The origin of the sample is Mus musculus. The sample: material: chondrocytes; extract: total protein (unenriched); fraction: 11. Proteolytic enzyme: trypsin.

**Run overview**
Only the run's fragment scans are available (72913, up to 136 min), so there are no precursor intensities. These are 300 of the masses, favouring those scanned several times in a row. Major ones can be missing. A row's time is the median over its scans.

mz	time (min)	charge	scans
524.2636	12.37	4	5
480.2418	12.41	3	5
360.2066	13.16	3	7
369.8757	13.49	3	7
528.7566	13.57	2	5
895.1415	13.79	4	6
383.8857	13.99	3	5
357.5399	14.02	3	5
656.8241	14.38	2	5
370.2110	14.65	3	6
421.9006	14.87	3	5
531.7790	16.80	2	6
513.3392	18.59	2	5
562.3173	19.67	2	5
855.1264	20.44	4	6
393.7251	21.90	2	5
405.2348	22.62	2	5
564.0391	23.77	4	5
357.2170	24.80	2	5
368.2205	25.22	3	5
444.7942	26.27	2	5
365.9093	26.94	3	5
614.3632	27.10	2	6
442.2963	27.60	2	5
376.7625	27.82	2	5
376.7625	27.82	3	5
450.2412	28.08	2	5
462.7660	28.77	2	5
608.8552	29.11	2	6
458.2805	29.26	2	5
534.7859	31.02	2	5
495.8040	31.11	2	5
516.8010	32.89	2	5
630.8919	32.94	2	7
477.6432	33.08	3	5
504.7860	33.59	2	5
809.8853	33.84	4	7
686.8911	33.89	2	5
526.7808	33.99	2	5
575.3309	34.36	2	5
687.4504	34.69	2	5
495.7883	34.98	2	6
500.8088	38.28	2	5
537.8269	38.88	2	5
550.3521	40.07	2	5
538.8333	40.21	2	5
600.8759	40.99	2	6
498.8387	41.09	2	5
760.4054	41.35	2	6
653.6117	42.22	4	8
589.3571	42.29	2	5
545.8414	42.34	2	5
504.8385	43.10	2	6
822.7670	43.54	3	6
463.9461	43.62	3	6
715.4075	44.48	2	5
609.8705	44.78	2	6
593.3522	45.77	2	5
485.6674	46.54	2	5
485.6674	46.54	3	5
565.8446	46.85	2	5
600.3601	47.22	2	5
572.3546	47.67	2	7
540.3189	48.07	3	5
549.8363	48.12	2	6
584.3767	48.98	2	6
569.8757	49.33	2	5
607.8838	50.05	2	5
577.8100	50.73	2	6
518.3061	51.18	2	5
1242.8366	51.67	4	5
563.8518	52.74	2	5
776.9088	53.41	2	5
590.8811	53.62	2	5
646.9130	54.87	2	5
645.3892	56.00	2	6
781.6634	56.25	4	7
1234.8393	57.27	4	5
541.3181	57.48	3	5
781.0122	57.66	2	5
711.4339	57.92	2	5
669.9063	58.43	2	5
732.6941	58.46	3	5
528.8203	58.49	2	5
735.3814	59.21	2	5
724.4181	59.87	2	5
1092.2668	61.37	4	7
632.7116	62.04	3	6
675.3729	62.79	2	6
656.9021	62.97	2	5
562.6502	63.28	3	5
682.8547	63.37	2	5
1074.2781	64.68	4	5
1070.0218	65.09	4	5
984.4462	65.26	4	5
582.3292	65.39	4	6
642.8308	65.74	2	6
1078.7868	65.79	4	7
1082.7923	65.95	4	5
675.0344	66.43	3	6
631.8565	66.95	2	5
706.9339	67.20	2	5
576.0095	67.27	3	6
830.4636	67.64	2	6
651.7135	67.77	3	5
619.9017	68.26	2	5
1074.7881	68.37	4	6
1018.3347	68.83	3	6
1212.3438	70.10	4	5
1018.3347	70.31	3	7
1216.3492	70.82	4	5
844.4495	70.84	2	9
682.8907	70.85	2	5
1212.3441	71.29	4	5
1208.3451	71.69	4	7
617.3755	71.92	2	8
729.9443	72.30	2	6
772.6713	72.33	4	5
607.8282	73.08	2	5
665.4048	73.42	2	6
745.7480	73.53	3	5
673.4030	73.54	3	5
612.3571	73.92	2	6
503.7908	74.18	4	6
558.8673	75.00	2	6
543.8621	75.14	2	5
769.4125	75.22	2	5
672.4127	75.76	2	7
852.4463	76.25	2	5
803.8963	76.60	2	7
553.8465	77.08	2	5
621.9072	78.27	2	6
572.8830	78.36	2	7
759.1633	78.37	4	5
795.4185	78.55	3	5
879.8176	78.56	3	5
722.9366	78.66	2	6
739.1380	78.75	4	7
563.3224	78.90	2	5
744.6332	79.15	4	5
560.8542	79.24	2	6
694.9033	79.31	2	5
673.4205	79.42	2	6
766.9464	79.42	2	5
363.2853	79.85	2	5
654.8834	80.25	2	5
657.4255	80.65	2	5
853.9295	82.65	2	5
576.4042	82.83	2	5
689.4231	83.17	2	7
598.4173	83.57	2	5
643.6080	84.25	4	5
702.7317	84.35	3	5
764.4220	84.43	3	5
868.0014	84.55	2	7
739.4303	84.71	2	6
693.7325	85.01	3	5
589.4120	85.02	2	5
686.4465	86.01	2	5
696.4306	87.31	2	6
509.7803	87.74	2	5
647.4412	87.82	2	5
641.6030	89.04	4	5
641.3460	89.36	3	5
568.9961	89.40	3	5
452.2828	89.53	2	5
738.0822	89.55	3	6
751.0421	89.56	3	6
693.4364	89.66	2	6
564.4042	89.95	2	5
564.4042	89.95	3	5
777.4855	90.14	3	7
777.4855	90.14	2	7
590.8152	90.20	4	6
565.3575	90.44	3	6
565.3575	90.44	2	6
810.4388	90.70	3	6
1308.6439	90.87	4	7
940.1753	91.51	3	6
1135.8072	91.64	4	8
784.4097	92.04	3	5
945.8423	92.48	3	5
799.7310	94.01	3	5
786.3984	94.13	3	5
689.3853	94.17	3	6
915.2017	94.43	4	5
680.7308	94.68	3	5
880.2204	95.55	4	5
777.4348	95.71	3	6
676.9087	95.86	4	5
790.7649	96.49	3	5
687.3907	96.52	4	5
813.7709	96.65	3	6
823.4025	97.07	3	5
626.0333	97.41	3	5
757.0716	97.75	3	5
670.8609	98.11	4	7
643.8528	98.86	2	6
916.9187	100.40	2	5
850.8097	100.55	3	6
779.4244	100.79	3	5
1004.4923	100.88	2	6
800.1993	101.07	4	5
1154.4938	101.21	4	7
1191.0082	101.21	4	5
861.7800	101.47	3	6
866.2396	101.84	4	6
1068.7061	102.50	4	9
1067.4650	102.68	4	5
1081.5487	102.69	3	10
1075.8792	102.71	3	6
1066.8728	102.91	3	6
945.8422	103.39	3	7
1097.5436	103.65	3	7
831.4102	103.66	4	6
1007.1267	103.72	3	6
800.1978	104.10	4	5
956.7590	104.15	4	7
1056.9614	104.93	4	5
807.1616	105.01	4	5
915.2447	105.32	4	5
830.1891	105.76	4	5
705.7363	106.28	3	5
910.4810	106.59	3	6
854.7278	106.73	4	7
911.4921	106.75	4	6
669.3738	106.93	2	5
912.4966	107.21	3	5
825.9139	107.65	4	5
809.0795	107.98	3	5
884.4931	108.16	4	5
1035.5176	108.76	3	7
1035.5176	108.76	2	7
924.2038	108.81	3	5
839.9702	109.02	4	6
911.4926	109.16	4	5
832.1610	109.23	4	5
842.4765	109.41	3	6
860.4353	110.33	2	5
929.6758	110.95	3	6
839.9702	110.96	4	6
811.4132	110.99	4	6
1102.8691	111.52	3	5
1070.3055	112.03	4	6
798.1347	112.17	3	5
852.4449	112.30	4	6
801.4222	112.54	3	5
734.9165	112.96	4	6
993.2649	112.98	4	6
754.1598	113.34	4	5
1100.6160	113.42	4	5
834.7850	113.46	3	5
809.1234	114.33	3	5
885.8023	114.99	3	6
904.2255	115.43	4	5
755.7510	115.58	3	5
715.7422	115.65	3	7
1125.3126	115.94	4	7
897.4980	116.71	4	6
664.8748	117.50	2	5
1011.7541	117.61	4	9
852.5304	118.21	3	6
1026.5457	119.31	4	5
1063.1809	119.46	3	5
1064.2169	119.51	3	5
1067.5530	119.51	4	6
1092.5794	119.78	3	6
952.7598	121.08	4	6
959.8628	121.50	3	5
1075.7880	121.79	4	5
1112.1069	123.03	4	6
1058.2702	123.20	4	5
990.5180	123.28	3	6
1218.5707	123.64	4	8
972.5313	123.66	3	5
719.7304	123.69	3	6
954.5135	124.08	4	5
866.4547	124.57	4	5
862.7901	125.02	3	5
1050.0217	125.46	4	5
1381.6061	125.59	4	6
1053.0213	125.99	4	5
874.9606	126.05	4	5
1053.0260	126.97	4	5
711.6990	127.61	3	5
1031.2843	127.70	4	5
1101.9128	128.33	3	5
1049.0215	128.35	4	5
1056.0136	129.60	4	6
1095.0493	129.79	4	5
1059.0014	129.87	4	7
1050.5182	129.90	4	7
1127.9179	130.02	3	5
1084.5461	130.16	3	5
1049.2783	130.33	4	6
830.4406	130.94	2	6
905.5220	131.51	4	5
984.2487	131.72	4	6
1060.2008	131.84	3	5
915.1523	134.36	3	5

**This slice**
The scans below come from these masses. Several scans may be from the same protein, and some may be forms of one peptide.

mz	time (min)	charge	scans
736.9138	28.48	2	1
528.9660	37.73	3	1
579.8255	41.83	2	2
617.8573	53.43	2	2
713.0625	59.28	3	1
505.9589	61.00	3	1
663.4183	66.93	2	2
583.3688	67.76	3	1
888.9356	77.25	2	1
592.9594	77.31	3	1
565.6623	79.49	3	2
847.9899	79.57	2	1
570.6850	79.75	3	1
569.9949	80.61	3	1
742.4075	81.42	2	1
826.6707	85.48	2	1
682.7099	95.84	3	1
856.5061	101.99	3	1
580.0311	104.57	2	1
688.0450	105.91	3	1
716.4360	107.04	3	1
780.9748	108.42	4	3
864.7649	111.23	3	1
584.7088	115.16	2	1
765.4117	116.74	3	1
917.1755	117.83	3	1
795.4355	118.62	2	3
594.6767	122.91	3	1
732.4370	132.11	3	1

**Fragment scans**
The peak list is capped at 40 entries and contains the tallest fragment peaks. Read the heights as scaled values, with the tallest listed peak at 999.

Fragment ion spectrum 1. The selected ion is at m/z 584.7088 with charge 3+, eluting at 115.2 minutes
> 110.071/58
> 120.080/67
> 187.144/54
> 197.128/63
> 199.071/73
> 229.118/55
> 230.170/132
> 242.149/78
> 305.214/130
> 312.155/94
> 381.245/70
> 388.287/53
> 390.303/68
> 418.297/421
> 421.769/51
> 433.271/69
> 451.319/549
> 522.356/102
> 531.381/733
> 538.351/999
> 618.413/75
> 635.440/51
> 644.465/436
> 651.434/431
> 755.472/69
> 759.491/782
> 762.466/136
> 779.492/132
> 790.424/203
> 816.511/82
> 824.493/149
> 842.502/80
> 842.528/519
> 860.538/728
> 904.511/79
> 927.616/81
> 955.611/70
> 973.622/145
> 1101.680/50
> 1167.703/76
Fragment assignments: [(229.12, "int LD"), (242.15, "int LQ"), (305.21, "whole tag"), (381.25, "y4-H2O++"), (390.30, "a1"), (418.30, "b1"), (451.32, "y1"), (531.38, "b2"), (538.35, "y2"), (644.47, "b3"), (651.43, "y3"), (759.49, "b4"), (762.47, "y4-NH3"), (779.49, "y4"), (842.53, "b5-H2O"), (860.54, "b5"), (955.61, "b6-H2O"), (973.62, "b6"), (1101.68, "b7")]
Putative peptide: (tmtpro)-LLLDTLQLSK(tmtpro) (confident)

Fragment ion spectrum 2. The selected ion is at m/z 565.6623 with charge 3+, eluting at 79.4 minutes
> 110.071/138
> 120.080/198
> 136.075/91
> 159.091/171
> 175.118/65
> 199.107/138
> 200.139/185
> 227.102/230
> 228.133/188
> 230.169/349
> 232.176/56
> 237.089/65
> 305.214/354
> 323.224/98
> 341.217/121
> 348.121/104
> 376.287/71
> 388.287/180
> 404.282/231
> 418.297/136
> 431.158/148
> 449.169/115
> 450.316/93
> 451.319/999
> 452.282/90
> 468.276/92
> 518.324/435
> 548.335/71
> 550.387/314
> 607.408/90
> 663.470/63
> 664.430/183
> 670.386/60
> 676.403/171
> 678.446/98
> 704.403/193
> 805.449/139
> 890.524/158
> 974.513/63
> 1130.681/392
Fragment assignments: [(159.09, "imm. W"), (305.21, "whole tag"), (376.29, "a1"), (404.28, "b1"), (451.32, "y1"), (518.32, "b2"), (548.34, "y2-NH3"), (664.43, "y3"), (676.40, "a3"), (704.40, "b3"), (805.45, "b4"), (890.52, "y5")]
Putative peptide: (tmtpro)-VNWTPEVNK(tmtpro) (confident)

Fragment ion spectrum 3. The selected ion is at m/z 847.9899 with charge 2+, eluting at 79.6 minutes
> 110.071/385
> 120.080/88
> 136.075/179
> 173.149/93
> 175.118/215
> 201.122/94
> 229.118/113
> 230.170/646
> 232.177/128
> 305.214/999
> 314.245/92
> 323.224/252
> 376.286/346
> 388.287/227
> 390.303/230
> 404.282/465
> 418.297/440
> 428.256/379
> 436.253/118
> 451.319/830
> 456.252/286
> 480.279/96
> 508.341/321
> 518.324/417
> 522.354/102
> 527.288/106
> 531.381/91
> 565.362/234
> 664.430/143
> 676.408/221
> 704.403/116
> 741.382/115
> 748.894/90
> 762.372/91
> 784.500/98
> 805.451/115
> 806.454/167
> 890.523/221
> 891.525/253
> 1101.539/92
The same neutral mass as scan 2, in a different charge state and at about the same time. Shared peaks include that scan's b1, b2, b3, b4, y1, y3 and y5.
Fragment assignments: [(305.21, "whole tag"), (376.29, "a1"), (404.28, "b1"), (451.32, "y1"), (518.32, "b2"), (565.36, "y2"), (664.43, "y3"), (676.41, "a3"), (704.40, "b3"), (805.45, "b4"), (890.52, "y5")]
Putative peptide: (tmtpro)-VNWTPEVNK(tmtpro) (confident)

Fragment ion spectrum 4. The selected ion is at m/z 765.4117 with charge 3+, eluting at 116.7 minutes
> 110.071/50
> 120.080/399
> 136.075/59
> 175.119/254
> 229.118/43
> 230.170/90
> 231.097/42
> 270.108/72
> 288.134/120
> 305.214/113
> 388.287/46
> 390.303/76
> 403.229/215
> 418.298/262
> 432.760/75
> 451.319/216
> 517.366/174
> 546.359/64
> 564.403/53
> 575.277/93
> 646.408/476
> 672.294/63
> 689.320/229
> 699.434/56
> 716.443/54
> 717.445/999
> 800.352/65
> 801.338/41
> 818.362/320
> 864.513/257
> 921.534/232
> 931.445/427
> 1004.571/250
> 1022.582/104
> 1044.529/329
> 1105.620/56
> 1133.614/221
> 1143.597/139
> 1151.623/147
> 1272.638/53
Fragment assignments: [(120.08, "imm. F"), (175.12, "y1"), (229.12, "int VE"), (231.10, "int TE"), (305.21, "whole tag"), (390.30, "a1"), (403.23, "y3"), (418.30, "b1"), (517.37, "b2"), (575.28, "y5"), (646.41, "b3"), (672.29, "y6-NH3"), (689.32, "y6"), (699.43, "b4-H2O"), (717.45, "b4"), (800.35, "y7-H2O"), (801.34, "y7-NH3"), (818.36, "y7"), (864.51, "b5"), (921.53, "b6"), (931.45, "y8"), (1004.57, "b7-H2O"), (1022.58, "b7"), (1044.53, "y9"), (1133.61, "b8-H2O"), (1143.60, "y10"), (1151.62, "b8"), (1272.64, "y11")]
Putative peptide: (tmtpro)-IVEAFGTEVLLENGDIDR (confident)

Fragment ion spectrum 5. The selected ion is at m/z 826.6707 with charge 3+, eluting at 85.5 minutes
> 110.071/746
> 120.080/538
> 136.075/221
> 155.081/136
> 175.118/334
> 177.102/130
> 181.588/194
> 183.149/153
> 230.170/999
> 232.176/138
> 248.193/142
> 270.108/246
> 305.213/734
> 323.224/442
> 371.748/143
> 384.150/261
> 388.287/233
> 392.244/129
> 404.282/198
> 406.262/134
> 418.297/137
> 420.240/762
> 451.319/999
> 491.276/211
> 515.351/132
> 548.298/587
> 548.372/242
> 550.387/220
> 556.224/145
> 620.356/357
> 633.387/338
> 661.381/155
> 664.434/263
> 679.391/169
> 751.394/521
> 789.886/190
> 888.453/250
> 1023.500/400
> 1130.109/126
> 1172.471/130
Fragment assignments: no ion series assigned
Putative peptide: unassigned

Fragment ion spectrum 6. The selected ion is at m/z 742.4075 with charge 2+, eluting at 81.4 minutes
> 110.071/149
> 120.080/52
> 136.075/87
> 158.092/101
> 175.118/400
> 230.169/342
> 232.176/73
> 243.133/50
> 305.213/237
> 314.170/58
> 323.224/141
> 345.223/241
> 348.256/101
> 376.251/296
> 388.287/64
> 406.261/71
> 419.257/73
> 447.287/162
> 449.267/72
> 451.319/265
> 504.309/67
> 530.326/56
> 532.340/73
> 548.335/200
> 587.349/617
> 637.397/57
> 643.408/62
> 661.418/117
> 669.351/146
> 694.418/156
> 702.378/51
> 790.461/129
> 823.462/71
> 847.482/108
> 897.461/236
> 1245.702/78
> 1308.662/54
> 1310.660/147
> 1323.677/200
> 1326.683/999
Fragment assignments: [(136.08, "imm. Y"), (158.09, "y1-NH3"), (175.12, "y1"), (305.21, "whole tag"), (314.17, "int LEA"), (345.22, "y3"), (449.27, "b2"), (587.35, "y5"), (669.35, "b4"), (702.38, "y6"), (897.46, "b6")]
Putative peptide: (tmtpro)-GSYGLDLEAVR (confident)
Likely co-fragmented peptide: (tmtpro)-AATLEGWK(tmtpro) (2+), giving b2 447.29, y1 451.32, b3 548.34, y2 637.40, b4 661.42, y3 694.42, b5 790.46, y4 823.46, b6 847.48

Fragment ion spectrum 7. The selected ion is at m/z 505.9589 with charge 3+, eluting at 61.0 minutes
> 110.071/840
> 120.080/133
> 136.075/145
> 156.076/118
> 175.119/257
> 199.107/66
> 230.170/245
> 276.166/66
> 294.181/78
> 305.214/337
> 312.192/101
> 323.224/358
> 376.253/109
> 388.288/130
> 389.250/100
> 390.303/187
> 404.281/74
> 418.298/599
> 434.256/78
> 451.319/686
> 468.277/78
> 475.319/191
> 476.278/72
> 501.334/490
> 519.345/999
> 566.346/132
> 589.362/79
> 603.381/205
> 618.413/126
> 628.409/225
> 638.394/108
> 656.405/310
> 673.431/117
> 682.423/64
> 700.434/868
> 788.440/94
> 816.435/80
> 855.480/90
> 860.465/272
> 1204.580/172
Fragment assignments: [(110.07, "imm. H"), (175.12, "y1"), (199.11, "int PT"), (276.17, "y2"), (294.18, "int PTL-H2O"), (305.21, "whole tag"), (312.19, "int PTL"), (389.25, "y3"), (390.30, "a1"), (418.30, "b1"), (501.33, "b2-H2O"), (519.35, "b2"), (603.38, "y5"), (628.41, "a3"), (638.39, "b3-H2O"), (656.41, "b3"), (682.42, "y6-H2O"), (700.43, "y6"), (788.44, "a4"), (816.44, "b4"), (860.47, "y7")]
Putative peptide: (tmtpro)-ITHC(cam)PTLLTR (confident)

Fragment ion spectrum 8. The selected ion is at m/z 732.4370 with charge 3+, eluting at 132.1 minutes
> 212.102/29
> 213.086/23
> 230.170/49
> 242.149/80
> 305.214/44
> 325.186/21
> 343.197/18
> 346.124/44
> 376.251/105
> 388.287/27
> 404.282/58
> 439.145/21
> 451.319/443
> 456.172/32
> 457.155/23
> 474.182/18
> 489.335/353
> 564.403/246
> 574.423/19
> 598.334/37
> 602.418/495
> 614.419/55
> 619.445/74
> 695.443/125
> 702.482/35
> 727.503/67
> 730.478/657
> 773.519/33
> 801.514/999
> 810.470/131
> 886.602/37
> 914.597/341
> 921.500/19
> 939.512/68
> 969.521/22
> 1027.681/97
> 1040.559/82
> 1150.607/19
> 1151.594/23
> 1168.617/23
Fragment assignments: [(242.15, "int LQ"), (305.21, "whole tag"), (325.19, "int LQT-H2O"), (343.20, "int LQT"), (346.12, "int TED"), (376.25, "b1"), (451.32, "y1"), (474.18, "int QTED"), (489.34, "b2"), (564.40, "y2"), (574.42, "a3"), (602.42, "b3"), (695.44, "y3"), (702.48, "a4"), (730.48, "b4"), (773.52, "a5"), (801.51, "b5"), (810.47, "y4"), (886.60, "a6"), (914.60, "b6"), (921.50, "y5-H2O"), (939.51, "y5"), (1027.68, "b7"), (1040.56, "y6"), (1150.61, "y7-H2O"), (1151.59, "y7-NH3"), (1168.62, "y7")]
Putative peptide: (tmtpro)-ALLQAILQTEDMLK(tmtpro) (confident)

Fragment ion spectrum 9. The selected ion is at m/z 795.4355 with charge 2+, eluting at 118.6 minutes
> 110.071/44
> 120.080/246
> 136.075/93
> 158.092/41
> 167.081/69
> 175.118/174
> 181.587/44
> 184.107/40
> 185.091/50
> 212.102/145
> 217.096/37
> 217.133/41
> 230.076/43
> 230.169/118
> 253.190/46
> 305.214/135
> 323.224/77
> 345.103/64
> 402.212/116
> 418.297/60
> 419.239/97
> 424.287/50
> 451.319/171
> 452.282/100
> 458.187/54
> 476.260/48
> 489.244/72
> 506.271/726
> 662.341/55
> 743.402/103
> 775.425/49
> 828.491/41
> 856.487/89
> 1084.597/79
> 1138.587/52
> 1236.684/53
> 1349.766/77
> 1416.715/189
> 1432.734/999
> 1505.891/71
Fragment assignments: [(120.08, "imm. F"), (158.09, "y1-NH3"), (167.08, "int SP-H2O"), (175.12, "y1"), (185.09, "int SP"), (305.21, "whole tag"), (402.21, "y3-NH3"), (419.24, "y3"), (424.29, "a1"), (452.28, "b1"), (489.24, "y4-NH3"), (506.27, "y4"), (743.40, "b4"), (828.49, "a5"), (856.49, "b5"), (1084.60, "b7"), (1138.59, "y10")]
Putative peptide: (tmtpro)-FSFGLLDSPFR (confident)

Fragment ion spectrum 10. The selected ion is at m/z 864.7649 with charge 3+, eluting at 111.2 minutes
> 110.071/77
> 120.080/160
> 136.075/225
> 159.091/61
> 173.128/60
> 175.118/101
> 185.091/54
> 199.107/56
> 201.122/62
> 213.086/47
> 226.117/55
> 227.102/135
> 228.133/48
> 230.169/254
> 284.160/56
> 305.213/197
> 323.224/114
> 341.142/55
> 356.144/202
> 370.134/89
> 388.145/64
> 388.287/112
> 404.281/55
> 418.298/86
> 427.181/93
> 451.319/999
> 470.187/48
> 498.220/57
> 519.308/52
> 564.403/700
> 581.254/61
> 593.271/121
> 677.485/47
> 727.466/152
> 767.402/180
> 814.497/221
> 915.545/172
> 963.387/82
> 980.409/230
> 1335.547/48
Fragment assignments: [(120.08, "imm. F"), (136.08, "imm. Y"), (173.13, "int TV-CO"), (185.09, "int SP"), (199.11, "int PE-CO"), (201.12, "int TV"), (227.10, "int PE"), (305.21, "whole tag"), (341.14, "int NPE"), (356.14, "int PEE"), (370.13, "b4-H2O"), (388.15, "b4"), (427.18, "int PEEA"), (451.32, "y1"), (470.19, "int NPEE"), (498.22, "int PEEAA"), (564.40, "y2"), (593.27, "int PSFFN"), (727.47, "y3"), (814.50, "y4"), (915.55, "y5"), (963.39, "b9-NH3"), (980.41, "b9"), (1335.55, "b12")]
Putative peptide: EGNSPSFFNPEEAATVTSYLK(tmtpro) (fairly confident)

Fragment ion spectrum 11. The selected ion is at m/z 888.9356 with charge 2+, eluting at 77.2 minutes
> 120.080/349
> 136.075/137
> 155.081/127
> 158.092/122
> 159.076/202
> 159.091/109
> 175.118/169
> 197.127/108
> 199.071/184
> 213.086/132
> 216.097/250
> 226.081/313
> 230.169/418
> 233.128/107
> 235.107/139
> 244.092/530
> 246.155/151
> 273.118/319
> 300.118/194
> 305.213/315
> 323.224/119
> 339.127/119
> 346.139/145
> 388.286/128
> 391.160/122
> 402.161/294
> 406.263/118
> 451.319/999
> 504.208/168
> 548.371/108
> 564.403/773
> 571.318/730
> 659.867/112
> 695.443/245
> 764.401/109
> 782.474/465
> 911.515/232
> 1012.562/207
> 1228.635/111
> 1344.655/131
Fragment assignments: [(120.08, "imm. F"), (159.08, "b2"), (216.10, "int NE-CO"), (226.08, "int NE-H2O"), (235.11, "int FS"), (244.09, "int NE"), (273.12, "b3"), (305.21, "whole tag"), (391.16, "int NEF"), (402.16, "b4"), (451.32, "y1"), (564.40, "y2"), (695.44, "y3"), (782.47, "y4"), (911.52, "y5"), (1012.56, "y6"), (1228.64, "y8")]
Putative peptide: SANEFSETESMLK(tmtpro) (confident)

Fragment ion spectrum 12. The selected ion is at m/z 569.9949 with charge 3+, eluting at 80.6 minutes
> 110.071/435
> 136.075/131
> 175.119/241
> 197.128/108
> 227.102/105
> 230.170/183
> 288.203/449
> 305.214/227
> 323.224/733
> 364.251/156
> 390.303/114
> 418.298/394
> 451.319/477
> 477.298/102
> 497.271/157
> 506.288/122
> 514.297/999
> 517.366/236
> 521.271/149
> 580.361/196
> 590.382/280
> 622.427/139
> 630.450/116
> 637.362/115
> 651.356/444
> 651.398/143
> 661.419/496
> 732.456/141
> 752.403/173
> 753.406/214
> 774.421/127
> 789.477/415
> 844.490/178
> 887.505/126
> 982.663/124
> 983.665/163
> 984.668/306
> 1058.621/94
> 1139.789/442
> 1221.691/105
Fragment assignments: [(110.07, "imm. H"), (175.12, "y1"), (288.20, "y2"), (305.21, "whole tag"), (497.27, "y4-NH3"), (514.30, "y4"), (637.36, "b9-H2O++"), (651.36, "y5"), (752.40, "y6")]
Putative peptide: (tmtpro)-QLLN(-nh3)SITHPEIR (doubtful); (tmtpro)-Q(-nh3)LLNSITHPEIR (doubtful)
These differ only in where the modification sits.

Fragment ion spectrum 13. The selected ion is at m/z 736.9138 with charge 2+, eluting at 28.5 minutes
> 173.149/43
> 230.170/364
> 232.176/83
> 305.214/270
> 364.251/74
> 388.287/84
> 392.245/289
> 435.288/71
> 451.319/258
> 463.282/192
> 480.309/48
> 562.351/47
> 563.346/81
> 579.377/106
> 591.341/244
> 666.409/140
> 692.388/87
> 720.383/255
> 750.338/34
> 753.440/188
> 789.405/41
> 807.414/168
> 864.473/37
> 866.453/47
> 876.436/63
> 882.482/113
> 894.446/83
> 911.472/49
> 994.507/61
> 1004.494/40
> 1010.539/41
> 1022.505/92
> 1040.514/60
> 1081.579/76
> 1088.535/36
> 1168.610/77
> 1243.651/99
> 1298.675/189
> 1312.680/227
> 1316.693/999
Fragment assignments: [(305.21, "whole tag"), (364.25, "a1"), (392.25, "b1"), (435.29, "a2"), (451.32, "y1"), (463.28, "b2"), (562.35, "y2-NH3"), (563.35, "a3"), (579.38, "y2"), (591.34, "b3"), (666.41, "y3"), (692.39, "a4"), (720.38, "b4"), (753.44, "y4"), (789.41, "b5-H2O"), (807.41, "b5"), (864.47, "y5-H2O"), (866.45, "a6"), (876.44, "b6-H2O"), (882.48, "y5"), (894.45, "b6"), (994.51, "a7"), (1004.49, "b7-H2O"), (1010.54, "y6"), (1022.51, "b7"), (1081.58, "y7")]
Putative peptide: (tmtpro)-SAQESSQK(tmtpro) (confident)

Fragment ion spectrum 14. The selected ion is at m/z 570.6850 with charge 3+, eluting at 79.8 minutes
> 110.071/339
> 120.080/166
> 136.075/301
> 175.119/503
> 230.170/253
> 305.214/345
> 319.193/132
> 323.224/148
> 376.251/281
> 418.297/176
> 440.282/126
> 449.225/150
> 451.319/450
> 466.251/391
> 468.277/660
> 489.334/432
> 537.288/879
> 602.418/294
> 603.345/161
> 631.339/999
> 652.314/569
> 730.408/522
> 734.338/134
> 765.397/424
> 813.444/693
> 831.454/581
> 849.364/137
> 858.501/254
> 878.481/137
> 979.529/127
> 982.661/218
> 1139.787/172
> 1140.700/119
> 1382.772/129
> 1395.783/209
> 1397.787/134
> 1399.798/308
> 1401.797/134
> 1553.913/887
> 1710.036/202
Fragment assignments: [(175.12, "y1"), (305.21, "whole tag"), (858.50, "y7"), (1710.04, "parent")]
Putative peptide: (tmtpro)-K(tmtpro)DLESLIQR (fairly confident)
Likely co-fragmented peptide: (tmtpro)-YYVTIIDAPGHR (3+), giving y4 466.25, y5 537.29, b2 631.34, y6 652.31, b3 730.41, y7 765.40, b4 831.45, y8 878.48, y9 979.53

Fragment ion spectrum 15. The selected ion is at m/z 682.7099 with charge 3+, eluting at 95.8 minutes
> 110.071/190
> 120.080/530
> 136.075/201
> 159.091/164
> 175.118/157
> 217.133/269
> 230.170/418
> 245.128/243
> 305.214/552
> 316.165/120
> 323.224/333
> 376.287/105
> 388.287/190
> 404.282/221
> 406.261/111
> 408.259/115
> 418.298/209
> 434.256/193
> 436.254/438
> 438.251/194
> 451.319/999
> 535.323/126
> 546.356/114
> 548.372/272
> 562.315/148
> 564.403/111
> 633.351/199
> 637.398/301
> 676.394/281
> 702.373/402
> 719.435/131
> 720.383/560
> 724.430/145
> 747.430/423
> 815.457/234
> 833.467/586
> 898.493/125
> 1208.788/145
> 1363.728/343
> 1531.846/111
Fragment assignments: [(120.08, "imm. F"), (159.09, "imm. W"), (217.13, "int PF-CO"), (245.13, "int PF"), (305.21, "whole tag"), (316.17, "int PFA"), (406.26, "a1"), (434.26, "b1"), (451.32, "y1"), (562.32, "b2"), (633.35, "b3"), (637.40, "y2"), (702.37, "b4-H2O"), (720.38, "b4"), (724.43, "y3"), (815.46, "b5-H2O"), (833.47, "b5"), (898.49, "y5")]
Putative peptide: (tmtpro)-EQASLPFASSSWK(tmtpro) (confident)

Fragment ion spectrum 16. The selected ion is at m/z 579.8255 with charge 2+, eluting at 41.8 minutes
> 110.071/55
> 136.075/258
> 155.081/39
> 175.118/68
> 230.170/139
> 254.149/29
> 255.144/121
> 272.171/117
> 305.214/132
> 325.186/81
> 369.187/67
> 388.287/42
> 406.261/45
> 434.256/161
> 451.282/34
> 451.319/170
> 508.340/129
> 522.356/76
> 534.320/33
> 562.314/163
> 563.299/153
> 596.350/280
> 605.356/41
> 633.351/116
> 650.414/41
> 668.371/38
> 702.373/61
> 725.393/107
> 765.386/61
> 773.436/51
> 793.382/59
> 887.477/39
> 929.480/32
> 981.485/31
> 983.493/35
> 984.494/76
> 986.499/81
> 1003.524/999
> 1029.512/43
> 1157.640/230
Fragment assignments: [(175.12, "y1"), (255.14, "y2-NH3"), (272.17, "y2"), (305.21, "whole tag"), (325.19, "int PLN"), (369.19, "y3-NH3"), (406.26, "a1"), (434.26, "b1"), (563.30, "b2"), (596.35, "y5"), (725.39, "y6"), (773.44, "b4"), (887.48, "b5")]
Putative peptide: (tmtpro)-EEPLNPR (confident)

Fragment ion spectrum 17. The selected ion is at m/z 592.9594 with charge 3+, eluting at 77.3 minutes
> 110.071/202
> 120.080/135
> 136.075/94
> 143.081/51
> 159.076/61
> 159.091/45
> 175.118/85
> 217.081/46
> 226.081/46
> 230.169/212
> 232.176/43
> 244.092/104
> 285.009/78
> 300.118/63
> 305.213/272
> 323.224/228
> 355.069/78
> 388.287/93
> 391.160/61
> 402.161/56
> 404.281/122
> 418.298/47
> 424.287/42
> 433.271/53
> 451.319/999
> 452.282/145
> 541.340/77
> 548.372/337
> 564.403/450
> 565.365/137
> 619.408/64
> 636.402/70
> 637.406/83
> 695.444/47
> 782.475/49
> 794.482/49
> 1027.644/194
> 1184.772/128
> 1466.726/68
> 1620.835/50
Same neutral mass as scan 11, in a different charge state and at about the same time. The peaks in common include scan 11's b2, b4, y1, y2, y3 and y4.
Fragment assignments: [(120.08, "imm. F"), (159.08, "b2"), (305.21, "whole tag"), (391.16, "int NEF"), (402.16, "b4"), (451.32, "y1"), (564.40, "y2"), (695.44, "y3"), (782.48, "y4")]
Putative peptide: SANEFSETESMLK(tmtpro) (confident)

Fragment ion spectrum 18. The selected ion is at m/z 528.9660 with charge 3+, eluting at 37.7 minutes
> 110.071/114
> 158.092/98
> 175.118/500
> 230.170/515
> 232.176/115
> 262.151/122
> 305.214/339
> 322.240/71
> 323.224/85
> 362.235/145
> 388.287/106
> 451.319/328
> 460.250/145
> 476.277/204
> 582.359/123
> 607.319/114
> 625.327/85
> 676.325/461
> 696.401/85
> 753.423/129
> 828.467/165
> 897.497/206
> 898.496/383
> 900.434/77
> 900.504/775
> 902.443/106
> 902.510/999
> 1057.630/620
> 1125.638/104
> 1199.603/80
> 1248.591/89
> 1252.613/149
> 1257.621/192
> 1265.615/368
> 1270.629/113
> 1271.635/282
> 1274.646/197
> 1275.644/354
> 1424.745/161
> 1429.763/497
Fragment assignments: [(158.09, "y1-NH3"), (175.12, "y1"), (305.21, "whole tag"), (362.24, "b1"), (460.25, "y4"), (676.33, "y6"), (1125.64, "b5")]
Putative peptide: (tmtpro)-GK(tmtpro)DSELGDR (fairly confident)

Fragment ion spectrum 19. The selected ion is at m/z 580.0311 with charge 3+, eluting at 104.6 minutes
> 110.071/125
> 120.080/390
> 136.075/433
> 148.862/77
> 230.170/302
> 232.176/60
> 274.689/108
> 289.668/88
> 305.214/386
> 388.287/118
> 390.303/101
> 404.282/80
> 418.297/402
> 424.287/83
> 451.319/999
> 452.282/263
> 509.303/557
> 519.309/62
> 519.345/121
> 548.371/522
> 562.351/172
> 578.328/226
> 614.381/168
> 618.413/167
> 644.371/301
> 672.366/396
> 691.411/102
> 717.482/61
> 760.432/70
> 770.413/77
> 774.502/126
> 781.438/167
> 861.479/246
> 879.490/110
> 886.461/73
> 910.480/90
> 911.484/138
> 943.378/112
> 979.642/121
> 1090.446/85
Fragment assignments: [(274.69, "y2++"), (305.21, "whole tag"), (390.30, "a1"), (418.30, "b1"), (451.32, "y1"), (548.37, "y2"), (578.33, "b2"), (691.41, "b3"), (760.43, "b4-H2O"), (861.48, "b5-H2O"), (879.49, "b5")]
Putative peptide: (tmtpro)-LC(cam)ISTVVLPK(tmtpro) (confident)

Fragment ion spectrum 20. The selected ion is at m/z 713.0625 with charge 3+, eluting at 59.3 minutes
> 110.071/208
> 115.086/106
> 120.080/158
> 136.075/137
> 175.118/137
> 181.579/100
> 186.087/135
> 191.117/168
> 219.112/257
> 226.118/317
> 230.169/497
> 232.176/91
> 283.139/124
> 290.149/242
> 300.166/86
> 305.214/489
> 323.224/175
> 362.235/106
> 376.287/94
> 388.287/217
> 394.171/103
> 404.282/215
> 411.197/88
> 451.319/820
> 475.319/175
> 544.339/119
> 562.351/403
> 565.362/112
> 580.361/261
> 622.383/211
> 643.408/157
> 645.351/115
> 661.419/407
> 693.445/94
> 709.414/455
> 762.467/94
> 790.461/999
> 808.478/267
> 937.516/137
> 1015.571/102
Fragment assignments: [(186.09, "int QG"), (226.12, "int PQ"), (283.14, "int PQG"), (305.21, "whole tag"), (376.29, "a1"), (404.28, "b1"), (411.20, "int PQGQ"), (451.32, "y1"), (475.32, "b2"), (544.34, "b3-H2O"), (562.35, "b3"), (565.36, "y2"), (622.38, "y3"), (643.41, "b4-H2O"), (661.42, "b4"), (709.41, "y4"), (762.47, "a5"), (790.46, "b5"), (808.48, "y5"), (937.52, "y6"), (1015.57, "b7")]
Putative peptide: (tmtpro)-VASVEPQGQEVSGNK(tmtpro) (confident)

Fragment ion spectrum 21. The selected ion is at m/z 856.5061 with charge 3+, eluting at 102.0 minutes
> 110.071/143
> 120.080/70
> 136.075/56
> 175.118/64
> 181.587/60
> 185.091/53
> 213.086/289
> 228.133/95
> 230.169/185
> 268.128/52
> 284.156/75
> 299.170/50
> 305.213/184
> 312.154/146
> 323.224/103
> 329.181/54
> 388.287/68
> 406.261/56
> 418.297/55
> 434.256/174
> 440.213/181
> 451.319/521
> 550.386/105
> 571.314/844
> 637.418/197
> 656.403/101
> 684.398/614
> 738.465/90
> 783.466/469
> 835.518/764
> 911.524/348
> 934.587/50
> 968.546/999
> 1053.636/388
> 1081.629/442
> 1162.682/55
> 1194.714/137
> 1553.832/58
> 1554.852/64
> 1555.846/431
Fragment assignments: [(110.07, "imm. H"), (185.09, "int PD-CO"), (213.09, "int PD"), (228.13, "int VQ"), (299.17, "int QGL"), (305.21, "whole tag"), (312.15, "int PDV"), (406.26, "a1"), (434.26, "b1"), (440.21, "int PDVQ"), (451.32, "y1"), (550.39, "y2"), (571.31, "b2"), (637.42, "y3"), (656.40, "a3"), (684.40, "b3"), (738.47, "y4"), (783.47, "b4"), (835.52, "y5"), (911.52, "b5"), (934.59, "y6"), (968.55, "b6"), (1053.64, "a7"), (1081.63, "b7"), (1194.71, "b8")]
Putative peptide: (tmtpro)-EHLVQGLLPDVQVPTSVK(tmtpro) (confident)

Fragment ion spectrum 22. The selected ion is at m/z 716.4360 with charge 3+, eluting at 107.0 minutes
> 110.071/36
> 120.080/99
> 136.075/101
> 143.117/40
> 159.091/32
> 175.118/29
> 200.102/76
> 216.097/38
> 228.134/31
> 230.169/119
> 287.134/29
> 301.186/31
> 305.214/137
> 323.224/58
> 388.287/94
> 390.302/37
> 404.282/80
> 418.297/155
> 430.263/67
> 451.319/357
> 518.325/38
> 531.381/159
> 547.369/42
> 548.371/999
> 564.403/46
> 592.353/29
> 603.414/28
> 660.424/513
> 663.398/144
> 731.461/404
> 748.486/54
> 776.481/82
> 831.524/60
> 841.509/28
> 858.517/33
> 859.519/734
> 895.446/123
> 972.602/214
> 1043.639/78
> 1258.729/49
Fragment assignments: [(200.10, "int AQ"), (216.10, "int TGG"), (228.13, "int GGI"), (287.13, "int ATGG"), (305.21, "whole tag"), (390.30, "a1"), (418.30, "b1"), (451.32, "y1"), (531.38, "b2"), (548.37, "y2"), (660.42, "b3"), (663.40, "y3"), (731.46, "b4"), (776.48, "y4"), (831.52, "a5"), (841.51, "b5-H2O"), (859.52, "b5"), (972.60, "b6"), (1043.64, "b7"), (1258.73, "b10")]
Putative peptide: (tmtpro)-LLEAQIATGGIIDPK(tmtpro) (confident)

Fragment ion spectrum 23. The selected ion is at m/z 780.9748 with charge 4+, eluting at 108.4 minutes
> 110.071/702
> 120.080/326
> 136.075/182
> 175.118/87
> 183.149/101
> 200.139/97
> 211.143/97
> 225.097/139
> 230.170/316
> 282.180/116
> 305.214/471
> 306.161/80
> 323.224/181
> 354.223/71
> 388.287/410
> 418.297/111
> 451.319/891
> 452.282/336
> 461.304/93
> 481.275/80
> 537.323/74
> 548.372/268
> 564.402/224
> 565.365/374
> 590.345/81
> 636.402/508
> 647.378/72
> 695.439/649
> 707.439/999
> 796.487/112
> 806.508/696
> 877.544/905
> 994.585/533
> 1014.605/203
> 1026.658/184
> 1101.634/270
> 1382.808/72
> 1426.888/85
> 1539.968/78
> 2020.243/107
Fragment assignments: [(110.07, "imm. H"), (120.08, "imm. F"), (183.15, "int PL-CO"), (211.14, "int PL"), (225.10, "int HS"), (282.18, "int PLA"), (305.21, "whole tag"), (451.32, "y1"), (452.28, "b1"), (481.28, "int PLAAQ"), (565.37, "b2"), (636.40, "b3"), (647.38, "b10-H2O++"), (695.44, "y3"), (707.44, "b4"), (796.49, "y4"), (806.51, "b5"), (877.54, "b6"), (994.59, "y6"), (1014.61, "b7"), (1101.63, "b8"), (1382.81, "b11"), (1426.89, "y7"), (1539.97, "y8"), (2020.24, "y13")]
Putative peptide: (tmtpro)-FLAAVAHSPLAAQLK(tmtpro)PTTPFK(tmtpro) (confident)

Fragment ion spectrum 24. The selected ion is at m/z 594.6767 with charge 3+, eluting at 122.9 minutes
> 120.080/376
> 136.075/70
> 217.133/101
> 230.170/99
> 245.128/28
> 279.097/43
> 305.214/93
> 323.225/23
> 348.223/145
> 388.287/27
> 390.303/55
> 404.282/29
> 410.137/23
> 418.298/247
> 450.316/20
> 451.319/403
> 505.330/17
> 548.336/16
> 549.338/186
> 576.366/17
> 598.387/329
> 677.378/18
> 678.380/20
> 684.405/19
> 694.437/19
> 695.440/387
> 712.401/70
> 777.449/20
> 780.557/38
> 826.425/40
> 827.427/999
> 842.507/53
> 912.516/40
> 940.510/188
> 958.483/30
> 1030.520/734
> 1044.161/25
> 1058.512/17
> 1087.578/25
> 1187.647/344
Fragment assignments: [(120.08, "imm. F"), (136.08, "imm. Y"), (217.13, "int FP-CO"), (245.13, "int FP"), (279.10, "int YD"), (305.21, "whole tag"), (348.22, "y3++"), (390.30, "a1"), (410.14, "int MYD"), (418.30, "b1"), (451.32, "y1"), (549.34, "b2"), (598.39, "y2"), (684.41, "a3"), (695.44, "y3"), (712.40, "b3"), (827.43, "b4"), (842.51, "y4"), (912.52, "a5"), (940.51, "b5"), (1087.58, "b6")]
Putative peptide: (tmtpro)-IMYDIFPFK(tmtpro) (confident)

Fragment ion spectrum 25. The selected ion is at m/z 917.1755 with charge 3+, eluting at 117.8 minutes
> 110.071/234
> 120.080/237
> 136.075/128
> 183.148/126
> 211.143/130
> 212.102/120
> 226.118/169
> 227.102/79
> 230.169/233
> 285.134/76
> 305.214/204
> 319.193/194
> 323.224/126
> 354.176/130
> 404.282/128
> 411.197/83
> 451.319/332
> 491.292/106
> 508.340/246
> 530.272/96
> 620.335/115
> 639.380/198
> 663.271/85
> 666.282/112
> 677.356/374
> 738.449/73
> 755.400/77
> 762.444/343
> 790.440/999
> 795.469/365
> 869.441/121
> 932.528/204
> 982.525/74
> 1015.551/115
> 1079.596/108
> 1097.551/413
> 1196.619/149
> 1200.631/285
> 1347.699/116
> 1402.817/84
Fragment assignments: [(110.07, "imm. H"), (120.08, "imm. F"), (183.15, "int LP-CO"), (211.14, "int LP"), (226.12, "int PQ"), (285.13, "int FH"), (305.21, "whole tag"), (354.18, "int PQQ"), (411.20, "int PQQG"), (451.32, "y1"), (491.29, "b1"), (508.34, "y2"), (620.34, "b2"), (639.38, "y3"), (677.36, "b3"), (738.45, "y4"), (762.44, "a4"), (790.44, "b4"), (795.47, "y5"), (932.53, "y6"), (1015.55, "b6"), (1079.60, "y7"), (1200.63, "b8"), (1347.70, "b9"), (1402.82, "y10")]
Putative peptide: (tmtpro)-WEGLPQQGFPIIFHGVMGK(tmtpro) (confident)

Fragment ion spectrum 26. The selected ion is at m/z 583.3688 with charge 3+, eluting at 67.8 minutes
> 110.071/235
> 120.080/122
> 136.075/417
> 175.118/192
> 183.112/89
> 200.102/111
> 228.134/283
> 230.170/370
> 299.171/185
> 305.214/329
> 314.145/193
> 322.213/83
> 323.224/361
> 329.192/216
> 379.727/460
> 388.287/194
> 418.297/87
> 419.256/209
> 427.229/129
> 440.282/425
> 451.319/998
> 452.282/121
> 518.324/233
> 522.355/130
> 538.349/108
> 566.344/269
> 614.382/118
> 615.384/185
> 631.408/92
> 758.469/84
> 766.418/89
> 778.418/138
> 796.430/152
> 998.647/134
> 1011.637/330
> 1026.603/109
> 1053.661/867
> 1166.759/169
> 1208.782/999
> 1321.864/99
Fragment assignments: [(228.13, "b2"), (299.17, "b3"), (305.21, "whole tag"), (314.15, "int NAQ"), (427.23, "b4"), (451.32, "y1"), (452.28, "int QLPL"), (566.34, "y2"), (758.47, "int PLK(tmtpro)D"), (998.65, "y3"), (1208.78, "y5"), (1321.86, "y6")]
Putative peptide: INAQLPLK(tmtpro)DK(tmtpro) (confident)

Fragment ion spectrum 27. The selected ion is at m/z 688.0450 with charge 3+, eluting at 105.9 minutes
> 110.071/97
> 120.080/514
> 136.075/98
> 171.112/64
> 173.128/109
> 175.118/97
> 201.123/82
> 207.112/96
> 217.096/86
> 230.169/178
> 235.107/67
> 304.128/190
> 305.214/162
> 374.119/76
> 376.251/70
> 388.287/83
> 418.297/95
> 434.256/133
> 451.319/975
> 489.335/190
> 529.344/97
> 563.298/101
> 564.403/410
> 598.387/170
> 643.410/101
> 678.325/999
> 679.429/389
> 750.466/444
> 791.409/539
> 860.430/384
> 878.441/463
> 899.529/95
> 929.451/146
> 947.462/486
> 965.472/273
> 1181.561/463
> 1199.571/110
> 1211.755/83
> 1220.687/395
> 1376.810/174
Fragment assignments: [(120.08, "imm. F"), (173.13, "int LS-CO"), (201.12, "int LS"), (207.11, "int SF-CO"), (217.10, "int SF-H2O"), (235.11, "int SF"), (305.21, "whole tag"), (434.26, "b1"), (451.32, "y1"), (563.30, "b2"), (564.40, "y2"), (678.33, "b3"), (679.43, "y3"), (750.47, "y4"), (791.41, "b4"), (860.43, "b5-H2O"), (878.44, "b5"), (947.46, "b6-H2O"), (965.47, "b6"), (1181.56, "b8-H2O"), (1199.57, "b8")]
Putative peptide: (tmtpro)-EEDLSSFSIADLK(tmtpro) (confident)

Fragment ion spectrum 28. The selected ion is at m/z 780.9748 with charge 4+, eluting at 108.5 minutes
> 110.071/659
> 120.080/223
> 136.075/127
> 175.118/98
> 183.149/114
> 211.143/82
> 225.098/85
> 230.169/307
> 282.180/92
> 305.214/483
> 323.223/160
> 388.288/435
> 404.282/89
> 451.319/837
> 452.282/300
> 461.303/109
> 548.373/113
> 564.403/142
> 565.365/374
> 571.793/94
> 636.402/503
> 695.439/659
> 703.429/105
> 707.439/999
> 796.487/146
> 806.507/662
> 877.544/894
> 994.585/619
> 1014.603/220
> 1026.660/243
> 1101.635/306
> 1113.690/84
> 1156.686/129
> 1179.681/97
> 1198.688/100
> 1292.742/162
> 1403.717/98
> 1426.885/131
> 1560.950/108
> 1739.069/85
Same precursor as scan 23 and at about the same time. The peaks in common include that scan's b6, b7, b8, y1, y3, y4, y6 and y7.
Fragment assignments: [(110.07, "imm. H"), (120.08, "imm. F"), (183.15, "int PL-CO"), (211.14, "int PL"), (225.10, "int HS"), (282.18, "int PLA"), (305.21, "whole tag"), (451.32, "y1"), (452.28, "b1"), (565.37, "b2"), (636.40, "b3"), (695.44, "y3"), (707.44, "b4"), (796.49, "y4"), (806.51, "b5"), (877.54, "b6"), (994.59, "y6"), (1014.60, "b7"), (1101.64, "b8"), (1198.69, "b9"), (1426.89, "y7"), (1739.07, "y10")]
Putative peptide: (tmtpro)-FLAAVAHSPLAAQLK(tmtpro)PTTPFK(tmtpro) (confident)

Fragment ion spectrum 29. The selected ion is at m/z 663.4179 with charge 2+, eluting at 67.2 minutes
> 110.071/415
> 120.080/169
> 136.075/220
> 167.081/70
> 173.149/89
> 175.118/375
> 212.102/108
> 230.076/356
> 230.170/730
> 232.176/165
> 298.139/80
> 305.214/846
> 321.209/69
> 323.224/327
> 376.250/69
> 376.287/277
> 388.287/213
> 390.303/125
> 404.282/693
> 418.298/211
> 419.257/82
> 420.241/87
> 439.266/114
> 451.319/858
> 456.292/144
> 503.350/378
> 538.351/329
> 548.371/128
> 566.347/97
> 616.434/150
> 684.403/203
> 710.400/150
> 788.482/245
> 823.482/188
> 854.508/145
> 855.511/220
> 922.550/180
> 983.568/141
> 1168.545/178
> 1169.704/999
Fragment assignments: [(305.21, "whole tag"), (376.29, "a1"), (404.28, "b1"), (451.32, "y1"), (503.35, "b2"), (538.35, "y2"), (616.43, "b3"), (710.40, "y4"), (788.48, "b5"), (823.48, "y5"), (922.55, "y6")]
Putative peptide: (tmtpro)-VVLGDSK(tmtpro) (confident)

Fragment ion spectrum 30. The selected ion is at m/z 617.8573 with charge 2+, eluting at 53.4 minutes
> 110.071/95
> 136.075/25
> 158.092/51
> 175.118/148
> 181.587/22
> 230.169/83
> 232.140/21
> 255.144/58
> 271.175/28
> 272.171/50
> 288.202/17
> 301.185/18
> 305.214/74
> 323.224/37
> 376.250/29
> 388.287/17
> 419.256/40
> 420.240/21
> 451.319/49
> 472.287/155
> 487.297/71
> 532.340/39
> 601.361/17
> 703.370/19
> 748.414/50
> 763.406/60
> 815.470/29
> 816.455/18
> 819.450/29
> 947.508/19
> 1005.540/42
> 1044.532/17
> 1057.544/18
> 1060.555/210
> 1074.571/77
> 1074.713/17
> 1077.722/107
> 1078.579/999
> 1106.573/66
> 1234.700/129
Fragment assignments: [(158.09, "y1-NH3"), (175.12, "y1"), (271.18, "y2-NH3"), (288.20, "y2"), (305.21, "whole tag"), (419.26, "b1"), (487.30, "y4"), (748.41, "b4"), (816.46, "y7"), (947.51, "b6"), (1234.70, "parent")]
Putative peptide: (tmtpro)-NSELQALR (fairly confident)

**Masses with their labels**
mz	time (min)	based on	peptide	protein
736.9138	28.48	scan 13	(tmtpro)-SAQESSQK(tmtpro)	Pde4dip
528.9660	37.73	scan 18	(tmtpro)-GK(tmtpro)DSELGDR	Smchd1
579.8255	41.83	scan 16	(tmtpro)-EEPLNPR	Inppl1
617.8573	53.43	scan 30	(tmtpro)-NSELQALR	Pde4dip
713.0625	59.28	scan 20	(tmtpro)-VASVEPQGQEVSGNK(tmtpro)	Pde4dip
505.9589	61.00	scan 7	(tmtpro)-ITHC(cam)PTLLTR	Smchd1
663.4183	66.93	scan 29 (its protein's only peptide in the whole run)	(tmtpro)-VVLGDSK(tmtpro)	Smcr8 (rests on one peptide)
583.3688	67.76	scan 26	INAQLPLK(tmtpro)DK(tmtpro)	Dcakd
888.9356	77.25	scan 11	SANEFSETESMLK(tmtpro)	Lta4h
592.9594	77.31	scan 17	SANEFSETESMLK(tmtpro)	Lta4h
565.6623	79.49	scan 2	(tmtpro)-VNWTPEVNK(tmtpro)	Smchd1
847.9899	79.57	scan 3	(tmtpro)-VNWTPEVNK(tmtpro)	Smchd1
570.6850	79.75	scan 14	(tmtpro)-K(tmtpro)DLESLIQR	Pde4dip
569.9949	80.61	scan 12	(tmtpro)-QLLN(-nh3)SITHPEIR (only a guess)	Dcakd, if the peptide is right
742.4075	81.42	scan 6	(tmtpro)-GSYGLDLEAVR	Inppl1
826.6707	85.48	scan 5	unknown	-
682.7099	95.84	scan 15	(tmtpro)-EQASLPFASSSWK(tmtpro)	Heatr6
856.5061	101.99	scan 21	(tmtpro)-EHLVQGLLPDVQVPTSVK(tmtpro)	Smchd1
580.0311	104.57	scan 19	(tmtpro)-LC(cam)ISTVVLPK(tmtpro)	Heatr6
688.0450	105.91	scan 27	(tmtpro)-EEDLSSFSIADLK(tmtpro)	Lta4h
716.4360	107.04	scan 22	(tmtpro)-LLEAQIATGGIIDPK(tmtpro)	Dsp
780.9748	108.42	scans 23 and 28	(tmtpro)-FLAAVAHSPLAAQLK(tmtpro)PTTPFK(tmtpro)	Mov10
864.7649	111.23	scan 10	EGNSPSFFNPEEAATVTSYLK(tmtpro)	Mov10
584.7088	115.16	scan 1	(tmtpro)-LLLDTLQLSK(tmtpro)	Inppl1
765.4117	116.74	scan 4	(tmtpro)-IVEAFGTEVLLENGDIDR	Dcakd
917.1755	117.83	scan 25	(tmtpro)-WEGLPQQGFPIIFHGVMGK(tmtpro)	Mov10
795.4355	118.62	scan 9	(tmtpro)-FSFGLLDSPFR	Smchd1
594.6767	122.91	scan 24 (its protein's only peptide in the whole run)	(tmtpro)-IMYDIFPFK(tmtpro)	IntS13 (rests on one peptide)
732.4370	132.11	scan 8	(tmtpro)-ALLQAILQTEDMLK(tmtpro)	Dsp

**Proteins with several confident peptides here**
- Scans 1, 6 and 16: 3 peptides of Phosphatidylinositol 3,4,5-trisphosphate 5-phosphatase 2 (Inppl1, Q6P549). These scans cover residues 188-198, 955-961 and 1248-1257 of its 1257 residues.
- Scans 2, 3, 7, 9, 18 and 21: 5 peptides of Structural maintenance of chromosomes flexible hinge domain-containing protein 1 (Smchd1, Q6P5D8). These scans cover residues 35-43, 826-836, 1094-1120 and 1854-1863 of its 2007 residues.
- Scans 4 and 26: 2 peptides of Dephospho-CoA kinase domain-containing protein (Dcakd, Q8BHC4). These scans cover residues 49-66 and 159-168 of its 231 residues. Scan 12 may belong here too.
- Scans 8 and 22: 2 peptides of Desmoplakin (Dsp, E9Q557). These scans cover residues 784-797 and 2379-2393 of its 2883 residues.
- Scans 10, 23, 25 and 28: 3 peptides of Putative helicase MOV-10 (Mov10, P23249). These scans cover residues 237-257, 767-785 and 789-809 of its 1004 residues.
- Scans 11, 17 and 27: 2 peptides of Leukotriene A-4 hydrolase (Lta4h, P24527). These scans cover residues 231-243 and 481-493 of its 611 residues.
- Scans 13, 14, 20 and 30: 4 peptides of Myomegalin (Pde4dip, Q80YT7). These scans cover residues 271-278, 674-681, 843-857 and 1382-1390 of its 2224 residues.
- Scans 15 and 19: 2 peptides of HEAT repeat-containing protein 6 (Heatr6, Q6P1G0). These scans cover residues 383-395 and 659-668 of its 1184 residues.